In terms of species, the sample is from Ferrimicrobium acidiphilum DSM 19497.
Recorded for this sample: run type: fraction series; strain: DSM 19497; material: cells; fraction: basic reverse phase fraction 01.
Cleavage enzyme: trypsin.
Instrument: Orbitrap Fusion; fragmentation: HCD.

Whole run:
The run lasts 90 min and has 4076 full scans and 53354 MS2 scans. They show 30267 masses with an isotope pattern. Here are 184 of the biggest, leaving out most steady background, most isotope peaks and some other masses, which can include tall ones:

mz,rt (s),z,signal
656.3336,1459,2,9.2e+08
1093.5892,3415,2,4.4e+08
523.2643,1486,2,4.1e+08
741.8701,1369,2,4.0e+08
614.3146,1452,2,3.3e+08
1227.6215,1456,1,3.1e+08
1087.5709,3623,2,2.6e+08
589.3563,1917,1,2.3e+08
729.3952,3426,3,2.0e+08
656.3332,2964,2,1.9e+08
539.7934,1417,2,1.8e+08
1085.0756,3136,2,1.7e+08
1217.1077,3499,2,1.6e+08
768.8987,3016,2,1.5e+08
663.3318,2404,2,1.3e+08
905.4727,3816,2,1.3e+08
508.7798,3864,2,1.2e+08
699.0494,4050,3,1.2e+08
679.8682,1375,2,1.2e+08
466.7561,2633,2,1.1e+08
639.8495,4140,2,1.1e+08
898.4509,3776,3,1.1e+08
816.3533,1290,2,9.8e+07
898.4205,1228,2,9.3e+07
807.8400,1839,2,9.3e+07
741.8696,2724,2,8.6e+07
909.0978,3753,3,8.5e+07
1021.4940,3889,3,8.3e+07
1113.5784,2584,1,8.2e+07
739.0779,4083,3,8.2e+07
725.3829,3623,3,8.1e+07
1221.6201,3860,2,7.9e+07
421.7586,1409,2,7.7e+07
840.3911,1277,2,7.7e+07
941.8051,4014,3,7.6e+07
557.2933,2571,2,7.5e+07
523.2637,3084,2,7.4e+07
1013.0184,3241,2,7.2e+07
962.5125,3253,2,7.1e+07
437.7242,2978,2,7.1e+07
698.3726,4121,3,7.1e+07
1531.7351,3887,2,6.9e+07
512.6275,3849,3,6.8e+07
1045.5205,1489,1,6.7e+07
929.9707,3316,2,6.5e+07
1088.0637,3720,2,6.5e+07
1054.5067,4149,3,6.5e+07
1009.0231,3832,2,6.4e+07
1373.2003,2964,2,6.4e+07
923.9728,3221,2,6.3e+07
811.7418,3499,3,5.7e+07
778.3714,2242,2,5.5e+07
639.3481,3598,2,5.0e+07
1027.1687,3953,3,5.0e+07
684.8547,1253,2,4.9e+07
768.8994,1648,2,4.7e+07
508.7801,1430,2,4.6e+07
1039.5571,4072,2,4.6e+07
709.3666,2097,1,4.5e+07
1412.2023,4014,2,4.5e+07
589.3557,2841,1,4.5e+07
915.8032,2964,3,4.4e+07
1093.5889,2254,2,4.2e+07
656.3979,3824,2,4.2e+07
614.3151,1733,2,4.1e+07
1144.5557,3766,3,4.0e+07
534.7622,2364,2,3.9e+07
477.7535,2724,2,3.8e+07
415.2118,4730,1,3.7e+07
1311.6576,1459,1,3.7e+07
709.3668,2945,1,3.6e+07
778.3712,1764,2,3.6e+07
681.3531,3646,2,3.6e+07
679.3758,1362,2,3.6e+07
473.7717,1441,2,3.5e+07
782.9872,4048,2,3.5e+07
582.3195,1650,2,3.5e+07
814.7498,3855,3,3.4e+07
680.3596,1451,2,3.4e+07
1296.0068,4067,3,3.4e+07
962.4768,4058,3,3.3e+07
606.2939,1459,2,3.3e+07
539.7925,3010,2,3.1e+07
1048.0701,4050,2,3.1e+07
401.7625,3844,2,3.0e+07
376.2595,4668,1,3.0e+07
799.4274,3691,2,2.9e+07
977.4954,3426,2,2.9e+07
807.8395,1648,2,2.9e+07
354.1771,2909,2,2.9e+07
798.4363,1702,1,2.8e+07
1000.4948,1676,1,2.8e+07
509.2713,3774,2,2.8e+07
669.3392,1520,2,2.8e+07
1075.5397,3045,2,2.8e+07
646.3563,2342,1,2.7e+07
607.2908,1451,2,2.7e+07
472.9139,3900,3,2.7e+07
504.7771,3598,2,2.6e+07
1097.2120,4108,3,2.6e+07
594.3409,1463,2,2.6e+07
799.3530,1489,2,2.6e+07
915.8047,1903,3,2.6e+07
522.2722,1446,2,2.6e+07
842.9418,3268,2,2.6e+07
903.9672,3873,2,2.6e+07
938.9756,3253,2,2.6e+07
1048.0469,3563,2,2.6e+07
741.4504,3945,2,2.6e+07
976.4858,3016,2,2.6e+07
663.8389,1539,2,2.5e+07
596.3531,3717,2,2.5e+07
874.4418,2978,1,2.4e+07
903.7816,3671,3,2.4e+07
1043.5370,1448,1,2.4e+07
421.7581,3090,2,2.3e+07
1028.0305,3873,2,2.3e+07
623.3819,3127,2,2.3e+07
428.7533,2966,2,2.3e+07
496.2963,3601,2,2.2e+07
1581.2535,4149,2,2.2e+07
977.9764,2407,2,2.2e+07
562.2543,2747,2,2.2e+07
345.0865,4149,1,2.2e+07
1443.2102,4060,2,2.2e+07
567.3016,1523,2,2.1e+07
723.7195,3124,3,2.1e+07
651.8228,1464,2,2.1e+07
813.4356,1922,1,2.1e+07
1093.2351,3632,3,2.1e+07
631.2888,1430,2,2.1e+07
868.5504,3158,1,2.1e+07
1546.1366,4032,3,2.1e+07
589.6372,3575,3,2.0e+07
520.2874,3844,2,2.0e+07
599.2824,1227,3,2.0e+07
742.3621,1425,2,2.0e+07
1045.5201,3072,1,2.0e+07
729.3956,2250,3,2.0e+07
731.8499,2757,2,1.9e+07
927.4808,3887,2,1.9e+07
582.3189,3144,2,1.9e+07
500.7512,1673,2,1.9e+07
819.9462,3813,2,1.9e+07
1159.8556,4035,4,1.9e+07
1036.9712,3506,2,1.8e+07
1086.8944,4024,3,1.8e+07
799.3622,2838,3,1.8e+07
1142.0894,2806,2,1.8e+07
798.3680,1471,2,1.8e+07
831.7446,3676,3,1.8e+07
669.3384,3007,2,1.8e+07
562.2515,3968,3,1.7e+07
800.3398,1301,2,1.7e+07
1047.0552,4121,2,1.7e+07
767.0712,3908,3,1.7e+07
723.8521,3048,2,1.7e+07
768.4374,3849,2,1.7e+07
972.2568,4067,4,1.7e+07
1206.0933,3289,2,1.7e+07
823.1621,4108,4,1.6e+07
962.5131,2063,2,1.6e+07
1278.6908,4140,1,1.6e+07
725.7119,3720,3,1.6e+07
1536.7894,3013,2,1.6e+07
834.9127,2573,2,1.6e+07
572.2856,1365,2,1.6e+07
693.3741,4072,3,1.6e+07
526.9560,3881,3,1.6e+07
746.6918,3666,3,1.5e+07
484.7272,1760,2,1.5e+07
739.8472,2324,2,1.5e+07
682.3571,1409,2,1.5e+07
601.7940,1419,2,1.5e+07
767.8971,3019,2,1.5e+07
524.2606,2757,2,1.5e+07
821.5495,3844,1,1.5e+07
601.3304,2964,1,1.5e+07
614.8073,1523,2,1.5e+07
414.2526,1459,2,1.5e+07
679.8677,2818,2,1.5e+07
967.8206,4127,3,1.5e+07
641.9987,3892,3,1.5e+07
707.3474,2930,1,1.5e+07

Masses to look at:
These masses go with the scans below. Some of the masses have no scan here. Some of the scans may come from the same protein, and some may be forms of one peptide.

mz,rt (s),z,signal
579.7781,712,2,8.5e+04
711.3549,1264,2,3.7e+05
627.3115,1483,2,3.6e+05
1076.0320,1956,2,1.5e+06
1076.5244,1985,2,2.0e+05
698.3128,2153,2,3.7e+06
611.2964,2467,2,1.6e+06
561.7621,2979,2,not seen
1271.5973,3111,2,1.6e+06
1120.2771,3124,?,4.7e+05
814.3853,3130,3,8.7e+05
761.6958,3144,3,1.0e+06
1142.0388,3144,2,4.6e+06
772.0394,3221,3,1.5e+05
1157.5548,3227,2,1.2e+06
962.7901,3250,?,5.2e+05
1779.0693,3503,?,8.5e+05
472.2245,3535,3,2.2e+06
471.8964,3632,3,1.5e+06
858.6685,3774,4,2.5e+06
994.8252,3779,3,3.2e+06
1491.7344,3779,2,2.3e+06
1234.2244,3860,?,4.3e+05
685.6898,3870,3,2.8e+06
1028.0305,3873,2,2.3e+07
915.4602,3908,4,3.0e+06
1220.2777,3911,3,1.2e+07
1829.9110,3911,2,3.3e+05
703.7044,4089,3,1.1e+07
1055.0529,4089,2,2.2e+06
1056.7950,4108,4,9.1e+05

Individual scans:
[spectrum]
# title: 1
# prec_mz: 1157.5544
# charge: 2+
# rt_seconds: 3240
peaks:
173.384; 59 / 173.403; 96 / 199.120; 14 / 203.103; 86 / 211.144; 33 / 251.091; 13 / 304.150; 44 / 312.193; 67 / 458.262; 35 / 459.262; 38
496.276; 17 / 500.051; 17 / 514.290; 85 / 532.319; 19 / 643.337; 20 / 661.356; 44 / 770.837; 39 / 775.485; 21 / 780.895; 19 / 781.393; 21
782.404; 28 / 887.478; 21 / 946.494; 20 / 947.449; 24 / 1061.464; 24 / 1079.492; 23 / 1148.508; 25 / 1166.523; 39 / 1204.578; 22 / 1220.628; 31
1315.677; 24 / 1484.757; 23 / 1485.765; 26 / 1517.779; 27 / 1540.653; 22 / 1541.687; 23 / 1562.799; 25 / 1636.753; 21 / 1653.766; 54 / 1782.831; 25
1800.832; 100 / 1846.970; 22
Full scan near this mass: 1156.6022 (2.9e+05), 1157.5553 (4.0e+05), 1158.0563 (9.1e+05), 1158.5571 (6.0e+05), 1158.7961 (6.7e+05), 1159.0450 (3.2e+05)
Rank 1: GGTAYFAEGPGASPNYIFPLTPS 90%
Protein: Periplasmic oligopeptide-binding protein (oppA, A0A0D8FXN5)
Fragment assignments: 203.103 is y(2), 304.150 is y(3), 514.290 is y(5), 661.356 is y(6), 1517.779 is y(15), 1079.492 is b(12), 1166.523 is b(13), 1540.653 is b(16), 1653.766 is b(17), 1800.832 is b(18), 496.276 is y(5)-18, 643.337 is y(6)-18, 1061.464 is b(12)-18, 1148.508 is b(13)-18, 1636.753 is b(17)-17, 1782.831 is b(18)-18, 211.144 is int. PL, 312.193 is int. PLT, 459.262 is int. FPLT

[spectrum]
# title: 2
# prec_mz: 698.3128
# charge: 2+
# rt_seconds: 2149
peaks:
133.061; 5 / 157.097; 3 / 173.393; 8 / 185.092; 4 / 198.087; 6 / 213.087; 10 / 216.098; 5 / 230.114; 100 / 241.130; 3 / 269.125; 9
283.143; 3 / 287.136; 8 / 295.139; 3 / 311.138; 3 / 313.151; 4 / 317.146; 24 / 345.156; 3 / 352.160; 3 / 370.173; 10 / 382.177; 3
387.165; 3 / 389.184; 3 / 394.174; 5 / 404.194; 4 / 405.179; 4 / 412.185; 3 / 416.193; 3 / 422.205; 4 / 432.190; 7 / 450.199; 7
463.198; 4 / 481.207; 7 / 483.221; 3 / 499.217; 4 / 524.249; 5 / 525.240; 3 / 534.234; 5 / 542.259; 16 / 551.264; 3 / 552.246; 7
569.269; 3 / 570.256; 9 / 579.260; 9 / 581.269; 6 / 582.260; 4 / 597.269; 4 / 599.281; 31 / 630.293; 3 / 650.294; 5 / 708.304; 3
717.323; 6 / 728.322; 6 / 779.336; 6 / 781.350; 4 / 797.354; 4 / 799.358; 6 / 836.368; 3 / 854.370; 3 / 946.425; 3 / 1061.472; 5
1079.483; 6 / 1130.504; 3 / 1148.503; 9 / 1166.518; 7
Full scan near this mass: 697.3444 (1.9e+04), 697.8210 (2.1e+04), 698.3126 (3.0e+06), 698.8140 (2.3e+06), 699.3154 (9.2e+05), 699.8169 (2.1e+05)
Compared with scan 1, this peptide measures about 918.48 Da lighter. Recurring here: that scan's b(12) and b(13). Shifted by that mass: scan 1's y(15) to 599.281 (y(7) here).
Rank 1: GGTAYFAEGPGASPN 99%
Protein: Periplasmic oligopeptide-binding protein (oppA, A0A0D8FXN5)
Fragment assignments: 133.061 is y(1), 230.114 is y(2), 317.146 is y(3), 542.259 is y(6), 599.281 is y(7), 728.322 is y(8), 799.358 is y(9), 946.425 is y(10), 216.098 is b(3), 287.136 is b(4), 450.199 is b(5), 597.269 is b(6), 797.354 is b(8), 854.370 is b(9), 1079.483 is b(12), 1166.518 is b(13), 213.087 is y(2)-17, 370.173 is y(4)-18, 524.249 is y(6)-18, 581.269 is y(7)-18, 582.260 is y(7)-17, 781.350 is y(9)-18, 198.087 is b(3)-18, 269.125 is b(4)-18, 432.190 is b(5)-18, 579.260 is b(6)-18, 650.294 is b(7)-18, 779.336 is b(8)-18, 836.368 is b(9)-18, 1061.472 is b(12)-18, 1148.503 is b(13)-18, 422.205 is a(5), 569.269 is a(6), 157.097 is int. SP-28, 185.092 is int. SP, 283.143 is int. GPGA, 311.138 is int. YF, 313.151 is int. PGAS, 382.177 is int. AYF, 405.179 is int. FAEG

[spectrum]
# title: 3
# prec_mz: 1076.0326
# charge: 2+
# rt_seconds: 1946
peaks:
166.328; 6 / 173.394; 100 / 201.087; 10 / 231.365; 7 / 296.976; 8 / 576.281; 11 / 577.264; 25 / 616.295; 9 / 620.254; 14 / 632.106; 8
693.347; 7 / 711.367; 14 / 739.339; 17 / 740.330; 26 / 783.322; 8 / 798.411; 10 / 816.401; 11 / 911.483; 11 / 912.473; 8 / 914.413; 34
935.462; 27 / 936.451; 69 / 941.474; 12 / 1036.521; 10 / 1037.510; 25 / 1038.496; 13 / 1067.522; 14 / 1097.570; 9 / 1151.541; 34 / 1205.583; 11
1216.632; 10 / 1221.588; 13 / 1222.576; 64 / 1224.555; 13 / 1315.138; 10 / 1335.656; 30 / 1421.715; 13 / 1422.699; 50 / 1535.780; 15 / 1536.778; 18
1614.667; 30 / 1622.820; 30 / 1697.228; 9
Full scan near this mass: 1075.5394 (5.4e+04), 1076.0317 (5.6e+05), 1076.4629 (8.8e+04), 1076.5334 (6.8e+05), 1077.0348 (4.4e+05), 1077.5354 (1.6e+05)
Rank 1: AELNTSLSLANTPVYSNNN[+0.9840]K 45%; alternatively AELNTSLSLANTPVYSN[+0.9840]NNK 25%; alternatively AELNTSLSLANTPVYSNN[+0.9840]NK 20%
Protein: Periplasmic oligopeptide-binding protein (oppA, A0A0D8FXN5)
Fragment assignments, taking the likeliest candidate: 577.264 is y(5), 740.330 is y(6), 936.451 is y(8), 1037.510 is y(9), 1151.541 is y(10), 576.281 is y(10)^2, 1222.576 is y(11), 1335.656 is y(12), 1422.699 is y(13), 1535.780 is y(14), 1622.820 is y(15), 201.087 is b(2), 616.295 is b(6), 816.401 is b(8), 711.367 is b(7)-18, 798.411 is b(8)-18, 911.483 is b(9)-18, 912.473 is b(9)-17, 1097.570 is b(11)-17, 1067.522 is prec-17^2, 1536.778 is y(14) iso1

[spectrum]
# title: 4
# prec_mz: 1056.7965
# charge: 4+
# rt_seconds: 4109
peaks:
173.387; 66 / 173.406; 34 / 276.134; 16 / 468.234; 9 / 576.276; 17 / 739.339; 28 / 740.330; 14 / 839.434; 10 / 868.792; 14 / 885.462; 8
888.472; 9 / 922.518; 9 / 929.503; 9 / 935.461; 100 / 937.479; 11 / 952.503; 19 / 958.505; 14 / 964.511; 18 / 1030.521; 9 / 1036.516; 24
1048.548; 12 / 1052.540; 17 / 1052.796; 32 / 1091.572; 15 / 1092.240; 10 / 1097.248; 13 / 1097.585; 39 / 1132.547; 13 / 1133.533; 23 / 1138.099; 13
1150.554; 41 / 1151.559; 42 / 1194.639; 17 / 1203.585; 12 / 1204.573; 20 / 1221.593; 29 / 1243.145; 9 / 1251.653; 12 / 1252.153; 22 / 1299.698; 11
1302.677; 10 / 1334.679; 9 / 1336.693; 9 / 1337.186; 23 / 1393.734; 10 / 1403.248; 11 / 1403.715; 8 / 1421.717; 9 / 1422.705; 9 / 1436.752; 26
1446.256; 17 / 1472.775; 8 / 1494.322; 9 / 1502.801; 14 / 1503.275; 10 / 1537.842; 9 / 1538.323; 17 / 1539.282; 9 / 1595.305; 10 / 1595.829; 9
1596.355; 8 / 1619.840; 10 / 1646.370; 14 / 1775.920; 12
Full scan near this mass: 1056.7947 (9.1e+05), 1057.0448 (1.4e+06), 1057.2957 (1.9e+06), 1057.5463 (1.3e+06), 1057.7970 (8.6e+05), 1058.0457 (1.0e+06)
Rank 1: FQILMYRPLYFFGVGNKAELNTSLSLANTPVYSNNNK 90%
Protein: Periplasmic oligopeptide-binding protein (oppA, A0A0D8FXN5)
Fragment assignments: 576.276 is y(5), 739.339 is y(6), 935.461 is y(8), 468.234 is y(8)^2, 1036.516 is y(9), 1150.554 is y(10), 1221.593 is y(11), 1334.679 is y(12), 1421.717 is y(13), 1091.572 is y(30)^3, 276.134 is b(2), 952.503 is b(7), 1472.775 is b(11), 1619.840 is b(12), 1775.920 is b(14), 888.472 is b(14)^2, 1138.099 is b(19)^2, 1194.639 is b(20)^2, 1251.653 is b(21)^2, 1537.842 is b(27)^2, 1097.248 is b(29)^3, 1132.547 is y(10)-18, 1133.533 is y(10)-17, 1203.585 is y(11)-18, 1204.573 is y(11)-17, 1403.715 is y(13)-18, 1243.145 is b(21)-17^2, 1336.693 is b(23)-18^2, 1337.186 is b(23)-17^2, 1393.734 is b(24)-17^2, 1436.752 is b(25)-18^2, 1052.540 is prec-17^4, 1052.796 is prec-17^4 iso1, 1097.585 is b(29)^3 iso1, 1151.559 is y(10) iso1, 1252.153 is b(21)^2 iso1

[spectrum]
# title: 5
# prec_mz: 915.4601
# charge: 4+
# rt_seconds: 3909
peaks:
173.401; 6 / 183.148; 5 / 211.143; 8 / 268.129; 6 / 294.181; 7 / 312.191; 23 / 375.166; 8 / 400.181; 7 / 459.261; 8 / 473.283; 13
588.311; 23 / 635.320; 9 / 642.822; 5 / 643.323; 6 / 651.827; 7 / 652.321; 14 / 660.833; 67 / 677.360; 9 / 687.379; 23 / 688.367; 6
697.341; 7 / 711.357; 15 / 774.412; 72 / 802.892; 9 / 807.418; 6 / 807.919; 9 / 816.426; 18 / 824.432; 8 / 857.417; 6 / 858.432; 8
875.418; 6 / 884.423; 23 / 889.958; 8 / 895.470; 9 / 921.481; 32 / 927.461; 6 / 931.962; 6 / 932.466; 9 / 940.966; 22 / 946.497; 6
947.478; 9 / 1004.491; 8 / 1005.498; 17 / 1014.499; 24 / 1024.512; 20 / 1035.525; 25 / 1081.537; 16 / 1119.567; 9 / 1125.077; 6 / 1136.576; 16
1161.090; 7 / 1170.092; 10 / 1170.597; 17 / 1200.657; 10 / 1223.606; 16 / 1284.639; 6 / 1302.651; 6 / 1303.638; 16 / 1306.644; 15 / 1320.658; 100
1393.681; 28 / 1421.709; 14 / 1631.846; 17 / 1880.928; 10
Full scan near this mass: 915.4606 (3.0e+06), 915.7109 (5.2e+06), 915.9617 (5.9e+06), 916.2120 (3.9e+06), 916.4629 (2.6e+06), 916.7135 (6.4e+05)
Rank 1: VKGGTAYFAEGPGASPNYIFPLTPSTNFSVDNLAR 99%
Protein: Periplasmic oligopeptide-binding protein (oppA, A0A0D8FXN5)
Fragment assignments: 473.283 is y(4), 588.311 is y(5), 687.379 is y(6), 774.412 is y(7), 921.481 is y(8), 1035.525 is y(9), 1136.576 is y(10), 1223.606 is y(11), 1320.658 is y(12), 660.833 is y(12)^2, 1421.709 is y(13), 711.357 is y(13)^2, 1631.846 is y(15), 816.426 is y(15)^2, 889.958 is y(16)^2, 946.497 is y(17)^2, 677.360 is b(7), 824.432 is b(8), 895.470 is b(9), 1024.512 is b(10), 1081.537 is b(11), 1306.644 is b(14), 1393.681 is b(15), 697.341 is b(15)^2, 802.892 is b(17)^2, 884.423 is b(18)^2, 1880.928 is b(19), 940.966 is b(19)^2, 1014.499 is b(20)^2, 1119.567 is b(22)^2, 1170.092 is b(23)^2, 1302.651 is y(12)-18, 1303.638 is y(12)-17, 651.827 is y(12)-18^2, 652.321 is y(12)-17^2, 807.919 is y(15)-17^2, 1125.077 is y(20)-17^2, 211.143 is b(2)-17, 875.418 is b(18)-18^2, 931.962 is b(19)-18^2, 1005.498 is b(20)-18^2, 1161.090 is b(23)-18^2, 294.181 is int. PLT-18, 312.191 is int. PLT, 375.166 is int. PNY, 400.181 is int. PSTN, 459.261 is int. FPLT, 635.320 is int. PNYIF, 932.466 is b(19)-18^2 iso1, 1170.597 is b(23)^2 iso1

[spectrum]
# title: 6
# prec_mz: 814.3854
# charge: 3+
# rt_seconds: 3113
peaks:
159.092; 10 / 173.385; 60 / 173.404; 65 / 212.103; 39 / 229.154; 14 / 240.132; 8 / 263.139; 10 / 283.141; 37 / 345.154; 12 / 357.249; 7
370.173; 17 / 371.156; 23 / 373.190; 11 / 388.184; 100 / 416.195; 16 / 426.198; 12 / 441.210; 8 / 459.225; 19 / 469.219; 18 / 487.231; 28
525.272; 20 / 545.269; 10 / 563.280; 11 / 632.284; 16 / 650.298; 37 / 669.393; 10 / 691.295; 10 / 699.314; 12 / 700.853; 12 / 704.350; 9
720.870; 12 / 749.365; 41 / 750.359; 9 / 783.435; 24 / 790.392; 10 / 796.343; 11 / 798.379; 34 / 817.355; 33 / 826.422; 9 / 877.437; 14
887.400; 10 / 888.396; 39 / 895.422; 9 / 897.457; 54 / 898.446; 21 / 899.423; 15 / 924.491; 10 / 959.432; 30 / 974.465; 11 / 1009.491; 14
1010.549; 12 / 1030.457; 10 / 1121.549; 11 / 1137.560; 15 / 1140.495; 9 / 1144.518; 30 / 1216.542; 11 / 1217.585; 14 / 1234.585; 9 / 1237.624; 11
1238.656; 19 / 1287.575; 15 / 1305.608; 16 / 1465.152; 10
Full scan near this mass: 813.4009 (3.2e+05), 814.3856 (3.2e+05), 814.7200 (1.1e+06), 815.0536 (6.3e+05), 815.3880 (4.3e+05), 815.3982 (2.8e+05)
Rank 1: SAWAAYVPGAFPDNVVSYSAPNAS 90%
Protein: Periplasmic oligopeptide-binding protein (oppA, A0A0D8FXN5)
Fragment assignments: 388.184 is y(4), 459.225 is y(5), 796.343 is y(8), 895.422 is y(9), 345.154 is b(3), 416.195 is b(4), 487.231 is b(5), 650.298 is b(6), 749.365 is b(7), 974.465 is b(10), 1121.549 is b(11), 370.173 is y(4)-18, 371.156 is y(4)-17, 441.210 is y(5)-18, 469.219 is b(5)-18, 632.284 is b(6)-18, 283.141 is int. APN, 373.190 is int. PGAF, 426.198 is int. PDNV, 525.272 is int. PDNVV, 159.092 is immonium W

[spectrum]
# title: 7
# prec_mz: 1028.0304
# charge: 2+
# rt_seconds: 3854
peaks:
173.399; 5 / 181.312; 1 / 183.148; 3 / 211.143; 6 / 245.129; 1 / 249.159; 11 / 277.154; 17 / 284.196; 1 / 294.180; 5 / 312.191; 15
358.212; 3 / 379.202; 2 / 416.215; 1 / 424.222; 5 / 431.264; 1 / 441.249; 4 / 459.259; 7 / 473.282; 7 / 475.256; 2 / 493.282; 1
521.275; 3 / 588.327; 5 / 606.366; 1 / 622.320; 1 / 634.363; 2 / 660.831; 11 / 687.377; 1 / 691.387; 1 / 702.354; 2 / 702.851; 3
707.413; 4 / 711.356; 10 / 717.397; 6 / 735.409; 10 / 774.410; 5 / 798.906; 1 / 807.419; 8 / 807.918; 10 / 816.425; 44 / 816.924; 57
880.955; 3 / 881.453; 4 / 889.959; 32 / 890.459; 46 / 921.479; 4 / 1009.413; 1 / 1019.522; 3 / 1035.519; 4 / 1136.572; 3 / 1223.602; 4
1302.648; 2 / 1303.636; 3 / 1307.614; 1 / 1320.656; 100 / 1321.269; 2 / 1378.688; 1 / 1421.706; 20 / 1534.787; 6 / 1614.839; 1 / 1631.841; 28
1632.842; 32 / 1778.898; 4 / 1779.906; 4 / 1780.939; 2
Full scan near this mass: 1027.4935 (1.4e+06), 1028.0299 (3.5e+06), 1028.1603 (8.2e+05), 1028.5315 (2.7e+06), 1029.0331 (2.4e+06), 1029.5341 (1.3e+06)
Compared with scan 5, the neutral mass is about 1603.77 Da lighter. The peaks in common include scan 5's y(11), y(12), y(12)^2, y(13), y(13)^2, y(15), y(15)^2 and y(16)^2.
Rank 1: YIFPLTPSTNFSVDNLAR 99%
Protein: Periplasmic oligopeptide-binding protein (oppA, A0A0D8FXN5)
Fragment assignments: 473.282 is y(4), 687.377 is y(6), 774.410 is y(7), 921.479 is y(8), 1035.519 is y(9), 1136.572 is y(10), 1223.602 is y(11), 1320.656 is y(12), 660.831 is y(12)^2, 1421.706 is y(13), 711.356 is y(13)^2, 1534.787 is y(14), 1631.841 is y(15), 816.425 is y(15)^2, 1778.898 is y(16), 889.959 is y(16)^2, 277.154 is b(2), 424.222 is b(3), 521.275 is b(4), 634.363 is b(5), 735.409 is b(6), 1302.648 is y(12)-18, 1303.636 is y(12)-17, 702.354 is y(13)-18^2, 807.419 is y(15)-18^2, 807.918 is y(15)-17^2, 880.955 is y(16)-18^2, 881.453 is y(16)-17^2, 717.397 is b(6)-18, 249.159 is a(2), 493.282 is a(4), 606.366 is a(5), 707.413 is a(6), 1019.522 is prec-17^2, 183.148 is int. PL-28, 211.143 is int. PL, 245.129 is int. FP, 294.180 is int. PLT-18, 312.191 is int. PLT, 358.212 is int. IFP, 459.259 is int. FPLT, 816.924 is y(15)^2 iso1, 890.459 is y(16)^2 iso1, 1632.842 is y(15) iso1, 1779.906 is y(16) iso1

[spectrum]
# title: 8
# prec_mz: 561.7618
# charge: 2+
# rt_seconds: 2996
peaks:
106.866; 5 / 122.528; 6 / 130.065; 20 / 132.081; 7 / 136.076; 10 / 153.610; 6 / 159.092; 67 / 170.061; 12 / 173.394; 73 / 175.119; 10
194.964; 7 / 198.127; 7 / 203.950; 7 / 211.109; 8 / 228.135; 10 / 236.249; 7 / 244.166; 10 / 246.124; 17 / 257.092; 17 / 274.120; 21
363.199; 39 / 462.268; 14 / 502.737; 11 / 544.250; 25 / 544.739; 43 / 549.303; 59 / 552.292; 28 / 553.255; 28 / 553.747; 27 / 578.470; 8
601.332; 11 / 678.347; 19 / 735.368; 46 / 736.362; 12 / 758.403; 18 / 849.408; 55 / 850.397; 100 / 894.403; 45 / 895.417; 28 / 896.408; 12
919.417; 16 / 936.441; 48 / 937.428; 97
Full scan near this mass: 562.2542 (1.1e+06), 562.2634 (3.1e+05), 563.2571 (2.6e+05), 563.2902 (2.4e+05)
Rank 1: WSNGESVTSR 99%
Protein: Periplasmic oligopeptide-binding protein (oppA, A0A0D8FXN5)
Fragment assignments: 175.119 is y(1), 363.199 is y(3), 462.268 is y(4), 549.303 is y(5), 678.347 is y(6), 735.368 is y(7), 849.408 is y(8), 936.441 is y(9), 274.120 is b(2), 919.417 is y(9)-17, 246.124 is a(2), 553.255 is prec-17^2, 159.092 is immonium W

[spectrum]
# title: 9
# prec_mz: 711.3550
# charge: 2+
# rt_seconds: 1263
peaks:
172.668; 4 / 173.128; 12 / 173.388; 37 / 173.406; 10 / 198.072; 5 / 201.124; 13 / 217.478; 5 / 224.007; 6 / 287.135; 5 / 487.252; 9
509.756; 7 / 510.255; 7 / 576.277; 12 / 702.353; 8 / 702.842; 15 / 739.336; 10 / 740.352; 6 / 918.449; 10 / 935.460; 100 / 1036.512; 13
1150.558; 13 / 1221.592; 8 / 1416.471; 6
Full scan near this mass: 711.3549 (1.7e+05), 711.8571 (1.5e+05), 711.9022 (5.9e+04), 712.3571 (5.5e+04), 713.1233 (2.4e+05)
Relative to scan 4, this peptide measures about 2802.46 Da lighter. The peaks in common include scan 4's y(5), y(6), y(8), y(9), y(10) and y(11).
Rank 1: SLANTPVYSNNNK 99%
Protein: Periplasmic oligopeptide-binding protein (oppA, A0A0D8FXN5)
Fragment assignments: 576.277 is y(5), 739.336 is y(6), 935.460 is y(8), 1036.512 is y(9), 1150.558 is y(10), 1221.592 is y(11), 201.124 is b(2), 487.252 is b(5), 918.449 is y(8)-17, 509.756 is y(9)-18^2, 173.128 is a(2), 702.353 is prec-18^2, 702.842 is prec-17^2, 287.135 is int. ANT, 510.255 is y(9)-18^2 iso1

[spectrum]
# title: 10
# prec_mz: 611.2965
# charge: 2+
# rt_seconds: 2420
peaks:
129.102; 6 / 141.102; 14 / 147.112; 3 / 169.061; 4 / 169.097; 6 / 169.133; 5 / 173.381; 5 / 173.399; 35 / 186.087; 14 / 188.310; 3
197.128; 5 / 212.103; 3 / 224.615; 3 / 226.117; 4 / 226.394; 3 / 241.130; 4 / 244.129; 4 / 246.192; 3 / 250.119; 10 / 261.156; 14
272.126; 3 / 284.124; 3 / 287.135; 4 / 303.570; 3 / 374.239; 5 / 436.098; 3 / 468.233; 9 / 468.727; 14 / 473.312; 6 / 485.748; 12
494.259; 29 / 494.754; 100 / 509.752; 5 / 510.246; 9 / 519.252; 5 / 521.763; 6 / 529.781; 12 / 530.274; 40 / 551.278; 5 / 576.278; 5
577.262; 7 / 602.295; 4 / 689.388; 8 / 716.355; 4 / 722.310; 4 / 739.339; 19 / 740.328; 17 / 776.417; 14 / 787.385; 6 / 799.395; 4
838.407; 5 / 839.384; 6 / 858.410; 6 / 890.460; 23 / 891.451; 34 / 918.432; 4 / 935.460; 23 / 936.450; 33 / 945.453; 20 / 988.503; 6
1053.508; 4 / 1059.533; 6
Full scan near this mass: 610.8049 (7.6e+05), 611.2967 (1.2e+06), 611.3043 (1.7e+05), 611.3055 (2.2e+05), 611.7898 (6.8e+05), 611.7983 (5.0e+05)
Against scan 9, the neutral mass is about 200.12 Da lighter. Shared peaks include that scan's y(5), y(6) and y(8). Moved by the same mass: that scan's b(5) to 287.135 (b(3) here).
Rank 1: ANTPVYSNNNK 99%
Protein: Periplasmic oligopeptide-binding protein (oppA, A0A0D8FXN5)
Fragment assignments: 147.112 is y(1), 261.156 is y(2), 576.278 is y(5), 739.339 is y(6), 838.407 is y(7), 935.460 is y(8), 468.233 is y(8)^2, 186.087 is b(2), 287.135 is b(3), 129.102 is y(1)-18, 244.129 is y(2)-17, 722.310 is y(6)-17, 918.432 is y(8)-17, 509.752 is y(9)-18^2, 510.246 is y(9)-17^2, 169.061 is b(2)-17, 602.295 is prec-18^2

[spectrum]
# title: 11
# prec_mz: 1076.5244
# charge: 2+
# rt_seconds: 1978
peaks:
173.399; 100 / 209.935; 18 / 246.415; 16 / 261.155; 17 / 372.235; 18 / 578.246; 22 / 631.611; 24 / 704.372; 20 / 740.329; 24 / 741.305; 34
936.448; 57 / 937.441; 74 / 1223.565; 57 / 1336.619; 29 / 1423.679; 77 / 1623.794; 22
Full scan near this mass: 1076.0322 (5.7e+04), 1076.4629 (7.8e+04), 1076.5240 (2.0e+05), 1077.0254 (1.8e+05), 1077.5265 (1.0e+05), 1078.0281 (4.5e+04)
Rank 1: AELNTSLSLANTPVYSN[+0.9840]N[+0.9840]NK 70%; alternatively AELNTSLSLANTPVYSN[+0.9840]NN[+0.9840]K 5%; alternatively AELNTSLSLANTPVYSNN[+0.9840]N[+0.9840]K 5%
Protein: Periplasmic oligopeptide-binding protein (oppA, A0A0D8FXN5), if the peptide is right
Fragment assignments, taking the likeliest candidate: 261.155 is y(2), 578.246 is y(5), 741.305 is y(6), 937.441 is y(8), 1223.565 is y(11), 1336.619 is y(12), 1423.679 is y(13), 1623.794 is y(15)

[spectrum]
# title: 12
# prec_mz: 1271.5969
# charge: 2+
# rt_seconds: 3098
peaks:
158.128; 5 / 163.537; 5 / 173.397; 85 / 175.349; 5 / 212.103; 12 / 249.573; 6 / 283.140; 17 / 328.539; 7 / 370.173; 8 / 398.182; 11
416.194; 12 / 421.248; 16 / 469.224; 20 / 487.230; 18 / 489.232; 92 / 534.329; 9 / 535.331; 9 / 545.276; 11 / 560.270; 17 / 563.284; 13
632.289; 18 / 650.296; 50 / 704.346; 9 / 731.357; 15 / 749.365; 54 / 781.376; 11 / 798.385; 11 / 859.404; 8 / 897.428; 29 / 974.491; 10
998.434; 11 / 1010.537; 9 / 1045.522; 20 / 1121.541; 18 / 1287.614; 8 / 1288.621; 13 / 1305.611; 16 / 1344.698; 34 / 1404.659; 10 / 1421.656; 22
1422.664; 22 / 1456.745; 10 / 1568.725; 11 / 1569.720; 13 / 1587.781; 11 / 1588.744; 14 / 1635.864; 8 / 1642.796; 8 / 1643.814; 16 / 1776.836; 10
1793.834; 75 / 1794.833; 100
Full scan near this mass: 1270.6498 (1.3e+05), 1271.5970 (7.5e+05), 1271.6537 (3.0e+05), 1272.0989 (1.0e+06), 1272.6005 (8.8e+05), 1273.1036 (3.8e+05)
Relative to scan 6, the neutral mass is about 101.04 Da heavier. The peaks in common include scan 6's b(4), b(5), b(6), b(7) and b(11). Shifted by that mass: scan 6's y(4) to 489.232 (y(5) here), y(5) to 560.270 (y(6) here).
Rank 1: SAWAAYVPGAFPDNVVSYSAPNAST 90%
Protein: Periplasmic oligopeptide-binding protein (oppA, A0A0D8FXN5)
Fragment assignments: 489.232 is y(5), 560.270 is y(6), 1421.656 is y(14), 1568.725 is y(15), 1793.834 is y(18), 416.194 is b(4), 487.230 is b(5), 650.296 is b(6), 749.365 is b(7), 1121.541 is b(11), 398.182 is b(4)-18, 469.224 is b(5)-18, 632.289 is b(6)-18, 731.357 is b(7)-18, 212.103 is int. PN, 283.140 is int. APN, 370.173 is int. SAPN, 1422.664 is y(14) iso1, 1569.720 is y(15) iso1, 1794.833 is y(18) iso1

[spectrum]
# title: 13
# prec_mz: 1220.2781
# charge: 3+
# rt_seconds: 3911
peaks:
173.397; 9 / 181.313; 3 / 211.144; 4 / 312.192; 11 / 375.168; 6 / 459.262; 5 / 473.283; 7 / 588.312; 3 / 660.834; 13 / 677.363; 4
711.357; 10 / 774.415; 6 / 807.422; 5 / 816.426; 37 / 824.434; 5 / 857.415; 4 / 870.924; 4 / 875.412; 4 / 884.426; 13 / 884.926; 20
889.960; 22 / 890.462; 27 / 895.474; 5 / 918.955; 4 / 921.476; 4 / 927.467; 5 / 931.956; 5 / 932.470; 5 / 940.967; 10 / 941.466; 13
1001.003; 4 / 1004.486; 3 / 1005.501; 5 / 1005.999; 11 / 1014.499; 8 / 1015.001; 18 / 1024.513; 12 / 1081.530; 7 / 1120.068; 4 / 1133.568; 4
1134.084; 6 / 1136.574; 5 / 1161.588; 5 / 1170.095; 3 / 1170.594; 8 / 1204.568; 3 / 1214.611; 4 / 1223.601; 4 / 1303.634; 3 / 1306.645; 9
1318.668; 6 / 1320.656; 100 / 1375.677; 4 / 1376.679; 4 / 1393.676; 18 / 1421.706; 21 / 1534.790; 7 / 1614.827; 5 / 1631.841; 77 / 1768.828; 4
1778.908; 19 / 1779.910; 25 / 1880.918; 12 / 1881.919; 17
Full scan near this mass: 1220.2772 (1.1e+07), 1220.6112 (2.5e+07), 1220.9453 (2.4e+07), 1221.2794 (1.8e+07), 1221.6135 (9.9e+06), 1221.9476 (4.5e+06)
Same neutral mass as scan 5, in a different charge state and at about the same time. Recurring here: that scan's y(11), y(12), y(12)^2, y(13), y(13)^2, y(15), y(15)^2 and y(16)^2.
Rank 1: VKGGTAYFAEGPGASPNYIFPLTPSTNFSVDNLAR 99%
Protein: Periplasmic oligopeptide-binding protein (oppA, A0A0D8FXN5)
Fragment assignments: 473.283 is y(4), 588.312 is y(5), 774.415 is y(7), 921.476 is y(8), 1136.574 is y(10), 1223.601 is y(11), 1320.656 is y(12), 660.834 is y(12)^2, 1421.706 is y(13), 711.357 is y(13)^2, 1534.790 is y(14), 1631.841 is y(15), 816.426 is y(15)^2, 1778.908 is y(16), 889.960 is y(16)^2, 677.363 is b(7), 824.434 is b(8), 895.474 is b(9), 1024.513 is b(10), 1081.530 is b(11), 1306.645 is b(14), 1393.676 is b(15), 884.426 is b(18)^2, 1880.918 is b(19), 940.967 is b(19)^2, 1014.499 is b(20)^2, 1170.095 is b(23)^2, 1303.634 is y(12)-17, 1614.827 is y(15)-17, 807.422 is y(15)-18^2, 211.144 is b(2)-17, 1375.677 is b(15)-18, 875.412 is b(18)-18^2, 931.956 is b(19)-18^2, 1005.501 is b(20)-18^2, 1161.588 is b(23)-17^2, 1214.611 is prec-17^3, 312.192 is int. PLT, 375.168 is int. PNY, 459.262 is int. FPLT, 884.926 is b(18)^2 iso1, 890.462 is y(16)^2 iso1, 941.466 is b(19)^2 iso1, 1005.999 is b(20)-18^2 iso1, 1015.001 is b(20)^2 iso1, 1170.594 is b(23)^2 iso1, 1376.679 is b(15)-18 iso1, 1779.910 is y(16) iso1, 1881.919 is b(19) iso1

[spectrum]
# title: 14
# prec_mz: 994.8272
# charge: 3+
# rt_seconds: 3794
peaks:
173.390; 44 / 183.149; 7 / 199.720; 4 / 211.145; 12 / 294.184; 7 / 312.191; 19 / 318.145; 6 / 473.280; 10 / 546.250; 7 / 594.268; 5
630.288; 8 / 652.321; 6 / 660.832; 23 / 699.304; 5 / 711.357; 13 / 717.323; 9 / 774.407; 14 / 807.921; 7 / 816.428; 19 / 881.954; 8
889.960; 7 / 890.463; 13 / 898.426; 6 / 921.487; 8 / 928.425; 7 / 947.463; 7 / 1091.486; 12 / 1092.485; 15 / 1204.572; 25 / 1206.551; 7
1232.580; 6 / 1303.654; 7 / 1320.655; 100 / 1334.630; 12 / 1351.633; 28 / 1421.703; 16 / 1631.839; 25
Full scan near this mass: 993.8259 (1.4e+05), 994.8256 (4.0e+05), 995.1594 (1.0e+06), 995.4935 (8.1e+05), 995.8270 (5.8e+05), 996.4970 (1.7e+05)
Against scan 5, this peptide measures about 676.35 Da lighter. Shared peaks include scan 5's y(8), y(12), y(12)^2, y(13), y(13)^2, y(15), y(15)^2 and y(16)^2. Moved by the same mass: that scan's b(14) to 630.288 (b(7) here), b(15) to 717.323 (b(8) here), b(19) to 1204.572 (b(12) here).
Rank 1: FAEGPGASPNYIFPLTPSTNFSVDNLAR 90%
Protein: Periplasmic oligopeptide-binding protein (oppA, A0A0D8FXN5)
Fragment assignments: 473.280 is y(4), 774.407 is y(7), 921.487 is y(8), 1320.655 is y(12), 660.832 is y(12)^2, 1421.703 is y(13), 711.357 is y(13)^2, 1631.839 is y(15), 816.428 is y(15)^2, 889.960 is y(16)^2, 630.288 is b(7), 717.323 is b(8), 928.425 is b(10), 1091.486 is b(11), 1204.572 is b(12), 1351.633 is b(13), 652.321 is y(12)-17^2, 807.921 is y(15)-17^2, 699.304 is b(8)-18, 1334.630 is b(13)-17, 183.149 is int. PL-28, 211.145 is int. PL, 294.184 is int. PLT-18, 312.191 is int. PLT, 890.463 is y(16)^2 iso1, 1092.485 is b(11) iso1

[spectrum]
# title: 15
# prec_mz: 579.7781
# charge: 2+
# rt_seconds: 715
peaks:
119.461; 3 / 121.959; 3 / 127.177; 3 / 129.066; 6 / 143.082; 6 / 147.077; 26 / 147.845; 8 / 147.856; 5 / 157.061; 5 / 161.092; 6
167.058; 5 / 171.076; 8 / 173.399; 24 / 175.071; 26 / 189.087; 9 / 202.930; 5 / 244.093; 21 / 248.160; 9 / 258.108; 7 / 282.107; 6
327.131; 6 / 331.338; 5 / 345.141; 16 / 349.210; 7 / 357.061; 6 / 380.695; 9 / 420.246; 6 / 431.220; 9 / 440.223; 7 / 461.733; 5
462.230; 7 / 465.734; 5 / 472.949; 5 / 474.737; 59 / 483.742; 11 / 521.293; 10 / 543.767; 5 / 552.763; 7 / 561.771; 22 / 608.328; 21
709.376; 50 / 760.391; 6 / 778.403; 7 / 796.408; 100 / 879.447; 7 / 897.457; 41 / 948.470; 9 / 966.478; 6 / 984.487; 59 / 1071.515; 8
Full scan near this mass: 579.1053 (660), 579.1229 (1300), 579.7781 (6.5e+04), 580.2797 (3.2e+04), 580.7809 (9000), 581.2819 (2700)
Rank 1: SSSTSTSTATTK 99%
Protein: Periplasmic oligopeptide-binding protein (oppA, A0A0D8FXN5)
Fragment assignments: 248.160 is y(2), 349.210 is y(3), 420.246 is y(4), 521.293 is y(5), 608.328 is y(6), 709.376 is y(7), 796.408 is y(8), 897.457 is y(9), 984.487 is y(10), 1071.515 is y(11), 175.071 is b(2), 778.403 is y(8)-18, 879.447 is y(9)-18, 440.223 is y(9)-18^2, 966.478 is y(10)-18, 483.742 is y(10)-18^2, 157.061 is b(2)-18, 244.093 is b(3)-18, 345.141 is b(4)-18, 147.077 is a(2), 161.092 is int. ST-28, 171.076 is int. ST-18, 189.087 is int. ST

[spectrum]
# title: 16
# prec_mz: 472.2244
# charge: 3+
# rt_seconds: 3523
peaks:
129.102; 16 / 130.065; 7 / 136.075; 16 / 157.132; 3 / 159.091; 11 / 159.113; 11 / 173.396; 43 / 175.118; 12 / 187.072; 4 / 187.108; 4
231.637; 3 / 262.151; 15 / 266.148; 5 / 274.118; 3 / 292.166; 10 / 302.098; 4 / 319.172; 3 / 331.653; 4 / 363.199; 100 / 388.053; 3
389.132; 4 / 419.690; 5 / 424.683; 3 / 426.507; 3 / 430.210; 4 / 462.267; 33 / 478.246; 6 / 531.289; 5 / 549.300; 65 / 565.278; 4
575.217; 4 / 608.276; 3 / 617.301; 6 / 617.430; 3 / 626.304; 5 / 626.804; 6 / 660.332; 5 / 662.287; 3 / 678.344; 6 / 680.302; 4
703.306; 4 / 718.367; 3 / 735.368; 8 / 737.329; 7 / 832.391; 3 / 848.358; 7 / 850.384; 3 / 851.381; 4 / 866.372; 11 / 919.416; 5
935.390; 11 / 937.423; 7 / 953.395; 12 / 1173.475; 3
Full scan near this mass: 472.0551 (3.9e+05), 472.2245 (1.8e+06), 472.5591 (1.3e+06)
Compared with scan 8, the neutral mass is about 292.14 Da heavier. The peaks in common include scan 8's y(1), y(3), y(4), y(5), y(6) and y(7).
Rank 1: YKWSN[+0.9840]GESVTSR 99%
Protein: Periplasmic oligopeptide-binding protein (oppA, A0A0D8FXN5)
Fragment assignments: 175.118 is y(1), 262.151 is y(2), 363.199 is y(3), 462.267 is y(4), 231.637 is y(4)^2, 549.300 is y(5), 678.344 is y(6), 735.368 is y(7), 850.384 is y(8), 937.423 is y(9), 626.304 is y(11)^2, 292.166 is b(2), 478.246 is b(3), 565.278 is b(4), 680.302 is b(5), 737.329 is b(6), 866.372 is b(7), 953.395 is b(8), 531.289 is y(5)-18, 266.148 is y(5)-18^2, 660.332 is y(6)-18, 832.391 is y(8)-18, 919.416 is y(9)-18, 617.301 is y(11)-18^2, 662.287 is b(5)-18, 331.653 is b(5)-18^2, 848.358 is b(7)-18, 424.683 is b(7)-18^2, 935.390 is b(8)-18, 159.113 is int. SV-28, 187.072 is int. GE, 187.108 is int. SV, 274.118 is int. WS, 302.098 is int. N[+0.9840]GE, 389.132 is int. SN[+0.9840]GE, 136.075 is immonium Y, 159.091 is immonium W, 626.804 is y(11)^2 iso1

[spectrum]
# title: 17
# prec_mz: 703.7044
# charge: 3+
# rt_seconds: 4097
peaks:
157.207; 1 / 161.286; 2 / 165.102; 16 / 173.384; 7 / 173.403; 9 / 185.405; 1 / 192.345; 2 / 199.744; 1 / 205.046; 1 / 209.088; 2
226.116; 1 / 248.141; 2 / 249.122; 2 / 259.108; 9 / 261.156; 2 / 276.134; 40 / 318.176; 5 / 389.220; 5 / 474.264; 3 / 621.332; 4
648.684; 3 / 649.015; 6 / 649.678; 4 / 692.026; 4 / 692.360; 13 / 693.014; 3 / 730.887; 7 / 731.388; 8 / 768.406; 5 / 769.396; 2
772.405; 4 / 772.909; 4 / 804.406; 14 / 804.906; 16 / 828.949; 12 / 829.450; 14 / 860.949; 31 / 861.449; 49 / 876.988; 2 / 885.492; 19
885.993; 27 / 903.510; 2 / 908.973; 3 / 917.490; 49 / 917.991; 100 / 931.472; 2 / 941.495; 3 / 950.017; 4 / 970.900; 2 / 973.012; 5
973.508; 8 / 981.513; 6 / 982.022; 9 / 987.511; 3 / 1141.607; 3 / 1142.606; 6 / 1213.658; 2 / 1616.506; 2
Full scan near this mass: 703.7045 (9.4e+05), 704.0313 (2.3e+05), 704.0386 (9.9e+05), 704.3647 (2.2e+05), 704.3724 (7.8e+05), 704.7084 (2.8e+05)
Rank 1: FQILM[+15.9949]YRPLYFFGVGNK 99%
Protein: Periplasmic oligopeptide-binding protein (oppA, A0A0D8FXN5)
Fragment assignments: 261.156 is y(2), 318.176 is y(3), 474.264 is y(5), 621.332 is y(6), 768.406 is y(7), 931.472 is y(8), 1141.607 is y(10), 730.887 is y(12)^2, 804.406 is y(13)^2, 860.949 is y(14)^2, 917.490 is y(15)^2, 981.513 is y(16)^2, 276.134 is b(2), 389.220 is b(3), 772.405 is y(13)-64^2, 828.949 is y(14)-64^2, 885.492 is y(15)-64^2, 908.973 is y(15)-17^2, 259.108 is b(2)-17, 248.141 is a(2), 731.388 is y(12)^2 iso1, 772.909 is y(13)-64^2 iso1, 804.906 is y(13)^2 iso1, 829.450 is y(14)-64^2 iso1, 861.449 is y(14)^2 iso1, 885.993 is y(15)-64^2 iso1, 917.991 is y(15)^2 iso1, 982.022 is y(16)^2 iso1

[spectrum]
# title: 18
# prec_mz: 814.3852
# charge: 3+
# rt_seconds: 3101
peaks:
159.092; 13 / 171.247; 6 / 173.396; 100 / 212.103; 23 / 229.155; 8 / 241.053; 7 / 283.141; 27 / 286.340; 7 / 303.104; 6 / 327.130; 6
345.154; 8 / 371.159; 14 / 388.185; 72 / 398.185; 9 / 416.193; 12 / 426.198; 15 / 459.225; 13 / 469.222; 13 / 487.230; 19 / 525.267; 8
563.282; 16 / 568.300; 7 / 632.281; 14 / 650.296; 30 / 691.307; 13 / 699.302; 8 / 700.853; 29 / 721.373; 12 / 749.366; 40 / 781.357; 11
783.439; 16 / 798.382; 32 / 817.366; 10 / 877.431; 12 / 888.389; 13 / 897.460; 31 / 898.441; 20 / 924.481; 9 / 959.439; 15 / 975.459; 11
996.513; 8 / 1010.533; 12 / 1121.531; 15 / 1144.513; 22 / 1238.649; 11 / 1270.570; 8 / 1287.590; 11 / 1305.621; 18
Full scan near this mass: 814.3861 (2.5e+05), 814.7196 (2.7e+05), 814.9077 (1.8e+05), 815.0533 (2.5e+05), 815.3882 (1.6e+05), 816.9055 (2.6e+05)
Same precursor as scan 6 and at about the same time. The peaks in common include scan 6's b(3), b(4), b(5), b(6), b(7), b(11), y(4) and y(5).
Rank 1: SAWAAYVPGAFPDNVVSYSAPNAS 90%
Protein: Periplasmic oligopeptide-binding protein (oppA, A0A0D8FXN5)
Fragment assignments: 388.185 is y(4), 459.225 is y(5), 345.154 is b(3), 416.193 is b(4), 487.230 is b(5), 650.296 is b(6), 749.366 is b(7), 1121.531 is b(11), 371.159 is y(4)-17, 691.307 is y(7)-18, 398.185 is b(4)-18, 469.222 is b(5)-18, 632.281 is b(6)-18, 721.373 is a(7), 283.141 is int. APN, 327.130 is int. PDN, 426.198 is int. PDNV, 525.267 is int. PDNVV, 159.092 is immonium W

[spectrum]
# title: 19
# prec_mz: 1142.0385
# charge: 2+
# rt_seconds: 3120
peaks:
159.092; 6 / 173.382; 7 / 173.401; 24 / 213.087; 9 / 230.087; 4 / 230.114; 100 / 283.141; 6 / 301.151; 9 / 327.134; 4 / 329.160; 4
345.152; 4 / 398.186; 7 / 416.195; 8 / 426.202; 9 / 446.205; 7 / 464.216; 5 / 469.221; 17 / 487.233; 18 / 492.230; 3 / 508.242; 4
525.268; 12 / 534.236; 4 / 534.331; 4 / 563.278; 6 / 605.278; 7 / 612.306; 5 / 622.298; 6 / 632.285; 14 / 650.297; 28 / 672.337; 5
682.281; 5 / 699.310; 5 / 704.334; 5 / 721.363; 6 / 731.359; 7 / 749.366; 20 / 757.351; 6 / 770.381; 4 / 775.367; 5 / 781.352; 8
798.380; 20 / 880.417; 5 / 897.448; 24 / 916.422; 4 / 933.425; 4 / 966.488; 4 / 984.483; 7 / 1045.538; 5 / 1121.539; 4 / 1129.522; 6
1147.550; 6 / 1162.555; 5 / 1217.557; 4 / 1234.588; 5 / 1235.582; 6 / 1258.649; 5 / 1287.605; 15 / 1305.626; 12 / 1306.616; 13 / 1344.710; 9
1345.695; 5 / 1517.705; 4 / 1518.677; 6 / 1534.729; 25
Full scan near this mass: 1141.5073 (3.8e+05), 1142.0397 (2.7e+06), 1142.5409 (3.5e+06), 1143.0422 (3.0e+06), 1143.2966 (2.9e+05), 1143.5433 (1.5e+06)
Compared with scan 18, the neutral mass is about 158.07 Da lighter. Recurring here: scan 18's b(3), b(4), b(5), b(6), b(7) and b(11). Shifted by that mass: scan 18's y(4) to 230.114 (y(2) here), y(5) to 301.151 (y(3) here).
Rank 1: SAWAAYVPGAFPDNVVSYSAPN 90%
Protein: Periplasmic oligopeptide-binding protein (oppA, A0A0D8FXN5)
Fragment assignments: 230.114 is y(2), 301.151 is y(3), 1162.555 is y(11), 1534.729 is y(15), 345.152 is b(3), 416.195 is b(4), 487.233 is b(5), 650.297 is b(6), 749.366 is b(7), 1121.539 is b(11), 213.087 is y(2)-17, 283.141 is y(3)-18, 933.425 is y(9)-17, 1517.705 is y(15)-17, 398.186 is b(4)-18, 469.221 is b(5)-18, 632.285 is b(6)-18, 731.359 is b(7)-18, 622.298 is a(6), 327.134 is int. PDN, 329.160 is int. AWA, 426.202 is int. PDNV, 492.230 is int. WAAY, 525.268 is int. PDNVV, 612.306 is int. PDNVVS, 159.092 is immonium W

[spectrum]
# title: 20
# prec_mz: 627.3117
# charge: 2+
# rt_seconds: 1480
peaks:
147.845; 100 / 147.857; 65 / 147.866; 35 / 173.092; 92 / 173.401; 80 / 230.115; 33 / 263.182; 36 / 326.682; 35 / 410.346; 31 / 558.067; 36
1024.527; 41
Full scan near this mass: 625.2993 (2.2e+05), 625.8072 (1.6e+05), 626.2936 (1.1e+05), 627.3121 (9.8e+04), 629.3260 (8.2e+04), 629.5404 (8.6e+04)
Rank 1: VKGGTAYFAEGPG 60%
Protein: Periplasmic oligopeptide-binding protein (oppA, A0A0D8FXN5), if the peptide is right
Fragment assignments: 173.092 is y(2), 230.115 is y(3), 1024.527 is b(10)

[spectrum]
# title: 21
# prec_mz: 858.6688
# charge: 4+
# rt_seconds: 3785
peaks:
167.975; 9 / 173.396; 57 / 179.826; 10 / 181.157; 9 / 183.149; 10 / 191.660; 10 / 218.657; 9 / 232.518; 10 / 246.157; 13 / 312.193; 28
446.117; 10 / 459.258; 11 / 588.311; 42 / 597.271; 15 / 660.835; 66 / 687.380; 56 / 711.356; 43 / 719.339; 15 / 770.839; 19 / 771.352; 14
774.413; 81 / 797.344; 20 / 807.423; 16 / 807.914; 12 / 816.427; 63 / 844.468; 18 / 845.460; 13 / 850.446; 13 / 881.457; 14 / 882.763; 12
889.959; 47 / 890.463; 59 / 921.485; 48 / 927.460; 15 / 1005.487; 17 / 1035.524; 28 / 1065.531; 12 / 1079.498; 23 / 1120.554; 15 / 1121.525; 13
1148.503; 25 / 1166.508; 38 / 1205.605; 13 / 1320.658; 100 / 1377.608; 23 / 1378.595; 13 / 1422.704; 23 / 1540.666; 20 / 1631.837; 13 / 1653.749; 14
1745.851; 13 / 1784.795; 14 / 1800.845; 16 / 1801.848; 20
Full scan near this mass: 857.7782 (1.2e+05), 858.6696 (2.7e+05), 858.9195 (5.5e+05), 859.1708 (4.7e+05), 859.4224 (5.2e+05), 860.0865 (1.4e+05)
Against scan 5, this peptide measures about 227.17 Da lighter. The peaks in common include that scan's y(8), y(9), y(12), y(12)^2, y(13)^2, y(15), y(15)^2 and y(16)^2. Shifted by that mass: scan 5's b(8) to 597.271 (b(6) here), b(10) to 797.344 (b(8) here), b(14) to 1079.498 (b(12) here), b(15) to 1166.508 (b(13) here), b(19) to 1653.749 (b(17) here).
Rank 1: GGTAYFAEGPGASPNYIFPLTPSTNFSVDNLAR 99%
Protein: Periplasmic oligopeptide-binding protein (oppA, A0A0D8FXN5)
Fragment assignments: 246.157 is y(2), 588.311 is y(5), 687.380 is y(6), 774.413 is y(7), 921.485 is y(8), 1035.524 is y(9), 1320.658 is y(12), 660.835 is y(12)^2, 711.356 is y(13)^2, 1631.837 is y(15), 816.427 is y(15)^2, 889.959 is y(16)^2, 597.271 is b(6), 797.344 is b(8), 1079.498 is b(12), 1166.508 is b(13), 1377.608 is b(15), 1540.666 is b(16), 1653.749 is b(17), 1800.845 is b(18), 1205.605 is y(11)-18, 807.423 is y(15)-18^2, 807.914 is y(15)-17^2, 881.457 is y(16)-17^2, 1148.503 is b(13)-18, 312.193 is int. PLT, 459.258 is int. FPLT, 890.463 is y(16)^2 iso1, 1801.848 is b(18) iso1

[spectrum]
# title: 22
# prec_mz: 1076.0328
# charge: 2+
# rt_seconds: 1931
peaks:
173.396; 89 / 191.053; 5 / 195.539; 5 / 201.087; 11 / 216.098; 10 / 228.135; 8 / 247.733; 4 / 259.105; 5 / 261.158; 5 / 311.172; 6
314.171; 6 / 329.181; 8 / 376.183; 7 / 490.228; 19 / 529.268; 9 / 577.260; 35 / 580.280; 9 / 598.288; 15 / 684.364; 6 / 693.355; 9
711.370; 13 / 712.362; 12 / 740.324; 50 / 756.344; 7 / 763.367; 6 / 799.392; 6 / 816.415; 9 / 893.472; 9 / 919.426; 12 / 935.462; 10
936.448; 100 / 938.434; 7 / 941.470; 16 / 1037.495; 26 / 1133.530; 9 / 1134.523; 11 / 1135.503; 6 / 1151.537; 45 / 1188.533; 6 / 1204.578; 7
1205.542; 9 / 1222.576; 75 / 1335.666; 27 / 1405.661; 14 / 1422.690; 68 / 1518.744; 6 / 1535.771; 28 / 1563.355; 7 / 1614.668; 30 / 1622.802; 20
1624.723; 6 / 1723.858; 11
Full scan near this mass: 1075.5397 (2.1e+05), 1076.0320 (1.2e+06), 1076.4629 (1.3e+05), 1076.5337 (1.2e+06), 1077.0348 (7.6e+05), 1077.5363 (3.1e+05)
Rank 1: AELNTSLSLANTPVYSNN[+0.9840]NK 80%; alternatively AELNTSLSLANTPVYSNNN[+0.9840]K 10%
Protein: Periplasmic oligopeptide-binding protein (oppA, A0A0D8FXN5)
Fragment assignments, taking the likeliest candidate: 261.158 is y(2), 376.183 is y(3), 490.228 is y(4), 577.260 is y(5), 740.324 is y(6), 936.448 is y(8), 1037.495 is y(9), 1151.537 is y(10), 1222.576 is y(11), 1335.666 is y(12), 1422.690 is y(13), 1535.771 is y(14), 1622.802 is y(15), 1723.858 is y(16), 201.087 is b(2), 314.171 is b(3), 529.268 is b(5), 816.415 is b(8), 919.426 is y(8)-17, 1133.530 is y(10)-18, 1134.523 is y(10)-17, 1204.578 is y(11)-18, 1205.542 is y(11)-17, 1405.661 is y(13)-17, 1518.744 is y(14)-17, 598.288 is b(6)-18, 711.370 is b(7)-18, 712.362 is b(7)-17, 799.392 is b(8)-17, 216.098 is int. NT, 228.135 is int. LN, 311.172 is int. LNT-18, 329.181 is int. LNT

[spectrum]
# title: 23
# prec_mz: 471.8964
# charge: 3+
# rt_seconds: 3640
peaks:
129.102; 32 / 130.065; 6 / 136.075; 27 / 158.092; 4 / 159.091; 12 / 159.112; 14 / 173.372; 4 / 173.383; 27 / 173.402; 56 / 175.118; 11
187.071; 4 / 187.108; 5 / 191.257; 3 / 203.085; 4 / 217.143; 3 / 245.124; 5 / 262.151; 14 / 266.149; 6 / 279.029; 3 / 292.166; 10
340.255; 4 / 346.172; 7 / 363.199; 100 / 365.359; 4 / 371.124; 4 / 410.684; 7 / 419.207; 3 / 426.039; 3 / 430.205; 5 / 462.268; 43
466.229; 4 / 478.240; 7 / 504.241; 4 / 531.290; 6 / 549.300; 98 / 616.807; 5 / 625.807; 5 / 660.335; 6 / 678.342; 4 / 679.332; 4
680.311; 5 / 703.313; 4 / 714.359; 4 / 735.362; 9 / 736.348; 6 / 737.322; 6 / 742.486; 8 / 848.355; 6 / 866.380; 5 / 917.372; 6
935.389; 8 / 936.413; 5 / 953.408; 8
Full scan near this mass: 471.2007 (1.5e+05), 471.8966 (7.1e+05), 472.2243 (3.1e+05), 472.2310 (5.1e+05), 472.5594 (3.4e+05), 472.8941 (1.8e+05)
Relative to scan 16, the neutral mass is about 0.98 Da lighter. The peaks in common include scan 16's b(3), y(1), y(2), y(3), y(4), y(5), y(6) and y(7). Moved by the same mass, divided by the ion's charge: that scan's b(6) to 736.348, y(11)^2 to 625.807.
Rank 1: YKWSNGESVTSR 99%
Protein: Periplasmic oligopeptide-binding protein (oppA, A0A0D8FXN5)
Fragment assignments: 175.118 is y(1), 262.151 is y(2), 363.199 is y(3), 462.268 is y(4), 549.300 is y(5), 678.342 is y(6), 735.362 is y(7), 625.807 is y(11)^2, 292.166 is b(2), 478.240 is b(3), 736.348 is b(6), 158.092 is y(1)-17, 245.124 is y(2)-17, 346.172 is y(3)-17, 531.290 is y(5)-18, 266.149 is y(5)-18^2, 660.335 is y(6)-18, 616.807 is y(11)-18^2, 848.355 is b(7)-17, 935.389 is b(8)-17, 466.229 is prec-17^3, 159.112 is int. SV-28, 187.071 is int. GE, 187.108 is int. SV, 136.075 is immonium Y, 159.091 is immonium W

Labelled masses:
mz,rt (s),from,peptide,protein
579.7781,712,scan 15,SSSTSTSTATTK,oppA
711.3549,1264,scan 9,SLANTPVYSNNNK,oppA
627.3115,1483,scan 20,VKGGTAYFAEGPG (uncertain),"oppA, if the peptide is right"
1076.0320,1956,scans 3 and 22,AELNTSLSLANTPVYSNN[+0.9840]NK (site uncertain),oppA
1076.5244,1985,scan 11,AELNTSLSLANTPVYSN[+0.9840]N[+0.9840]NK (uncertain),"oppA, if the peptide is right"
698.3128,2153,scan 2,GGTAYFAEGPGASPN,oppA
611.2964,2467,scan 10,ANTPVYSNNNK,oppA
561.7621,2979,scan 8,WSNGESVTSR,oppA
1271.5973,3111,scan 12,SAWAAYVPGAFPDNVVSYSAPNAST,oppA
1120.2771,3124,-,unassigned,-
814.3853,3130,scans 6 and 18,SAWAAYVPGAFPDNVVSYSAPNAS,oppA
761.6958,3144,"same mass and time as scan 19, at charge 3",SAWAAYVPGAFPDNVVSYSAPN,oppA
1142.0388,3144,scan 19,SAWAAYVPGAFPDNVVSYSAPN,oppA
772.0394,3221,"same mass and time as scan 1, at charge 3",GGTAYFAEGPGASPNYIFPLTPS,oppA
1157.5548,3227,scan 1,GGTAYFAEGPGASPNYIFPLTPS,oppA
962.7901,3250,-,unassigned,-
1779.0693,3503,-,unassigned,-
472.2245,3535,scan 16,YKWSN[+0.9840]GESVTSR,oppA
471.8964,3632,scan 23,YKWSNGESVTSR,oppA
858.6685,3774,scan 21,GGTAYFAEGPGASPNYIFPLTPSTNFSVDNLAR,oppA
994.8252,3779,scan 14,FAEGPGASPNYIFPLTPSTNFSVDNLAR,oppA
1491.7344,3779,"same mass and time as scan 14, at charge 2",FAEGPGASPNYIFPLTPSTNFSVDNLAR,oppA
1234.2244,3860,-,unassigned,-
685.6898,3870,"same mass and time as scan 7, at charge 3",YIFPLTPSTNFSVDNLAR,oppA
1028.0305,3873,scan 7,YIFPLTPSTNFSVDNLAR,oppA
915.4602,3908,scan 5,VKGGTAYFAEGPGASPNYIFPLTPSTNFSVDNLAR,oppA
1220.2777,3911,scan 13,VKGGTAYFAEGPGASPNYIFPLTPSTNFSVDNLAR,oppA
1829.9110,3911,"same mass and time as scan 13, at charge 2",VKGGTAYFAEGPGASPNYIFPLTPSTNFSVDNLAR,oppA
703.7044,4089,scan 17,FQILM[+15.9949]YRPLYFFGVGNK,oppA
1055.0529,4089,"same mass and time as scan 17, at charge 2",FQILM[+15.9949]YRPLYFFGVGNK,oppA
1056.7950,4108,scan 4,FQILMYRPLYFFGVGNKAELNTSLSLANTPVYSNNNK,oppA

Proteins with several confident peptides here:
- Scans 1, 2, 3, 4, 5, 6, 7, 8, 9, 10, 12, 13, 14, 15, 16, 17, 18, 19, 21, 22 and 23: 17 peptides of Periplasmic oligopeptide-binding protein (oppA, A0A0D8FXN5). These scans cover residues 42-125, 134-145 and 159-183 of its 626 residues. Scans 11 and 20 may belong here too.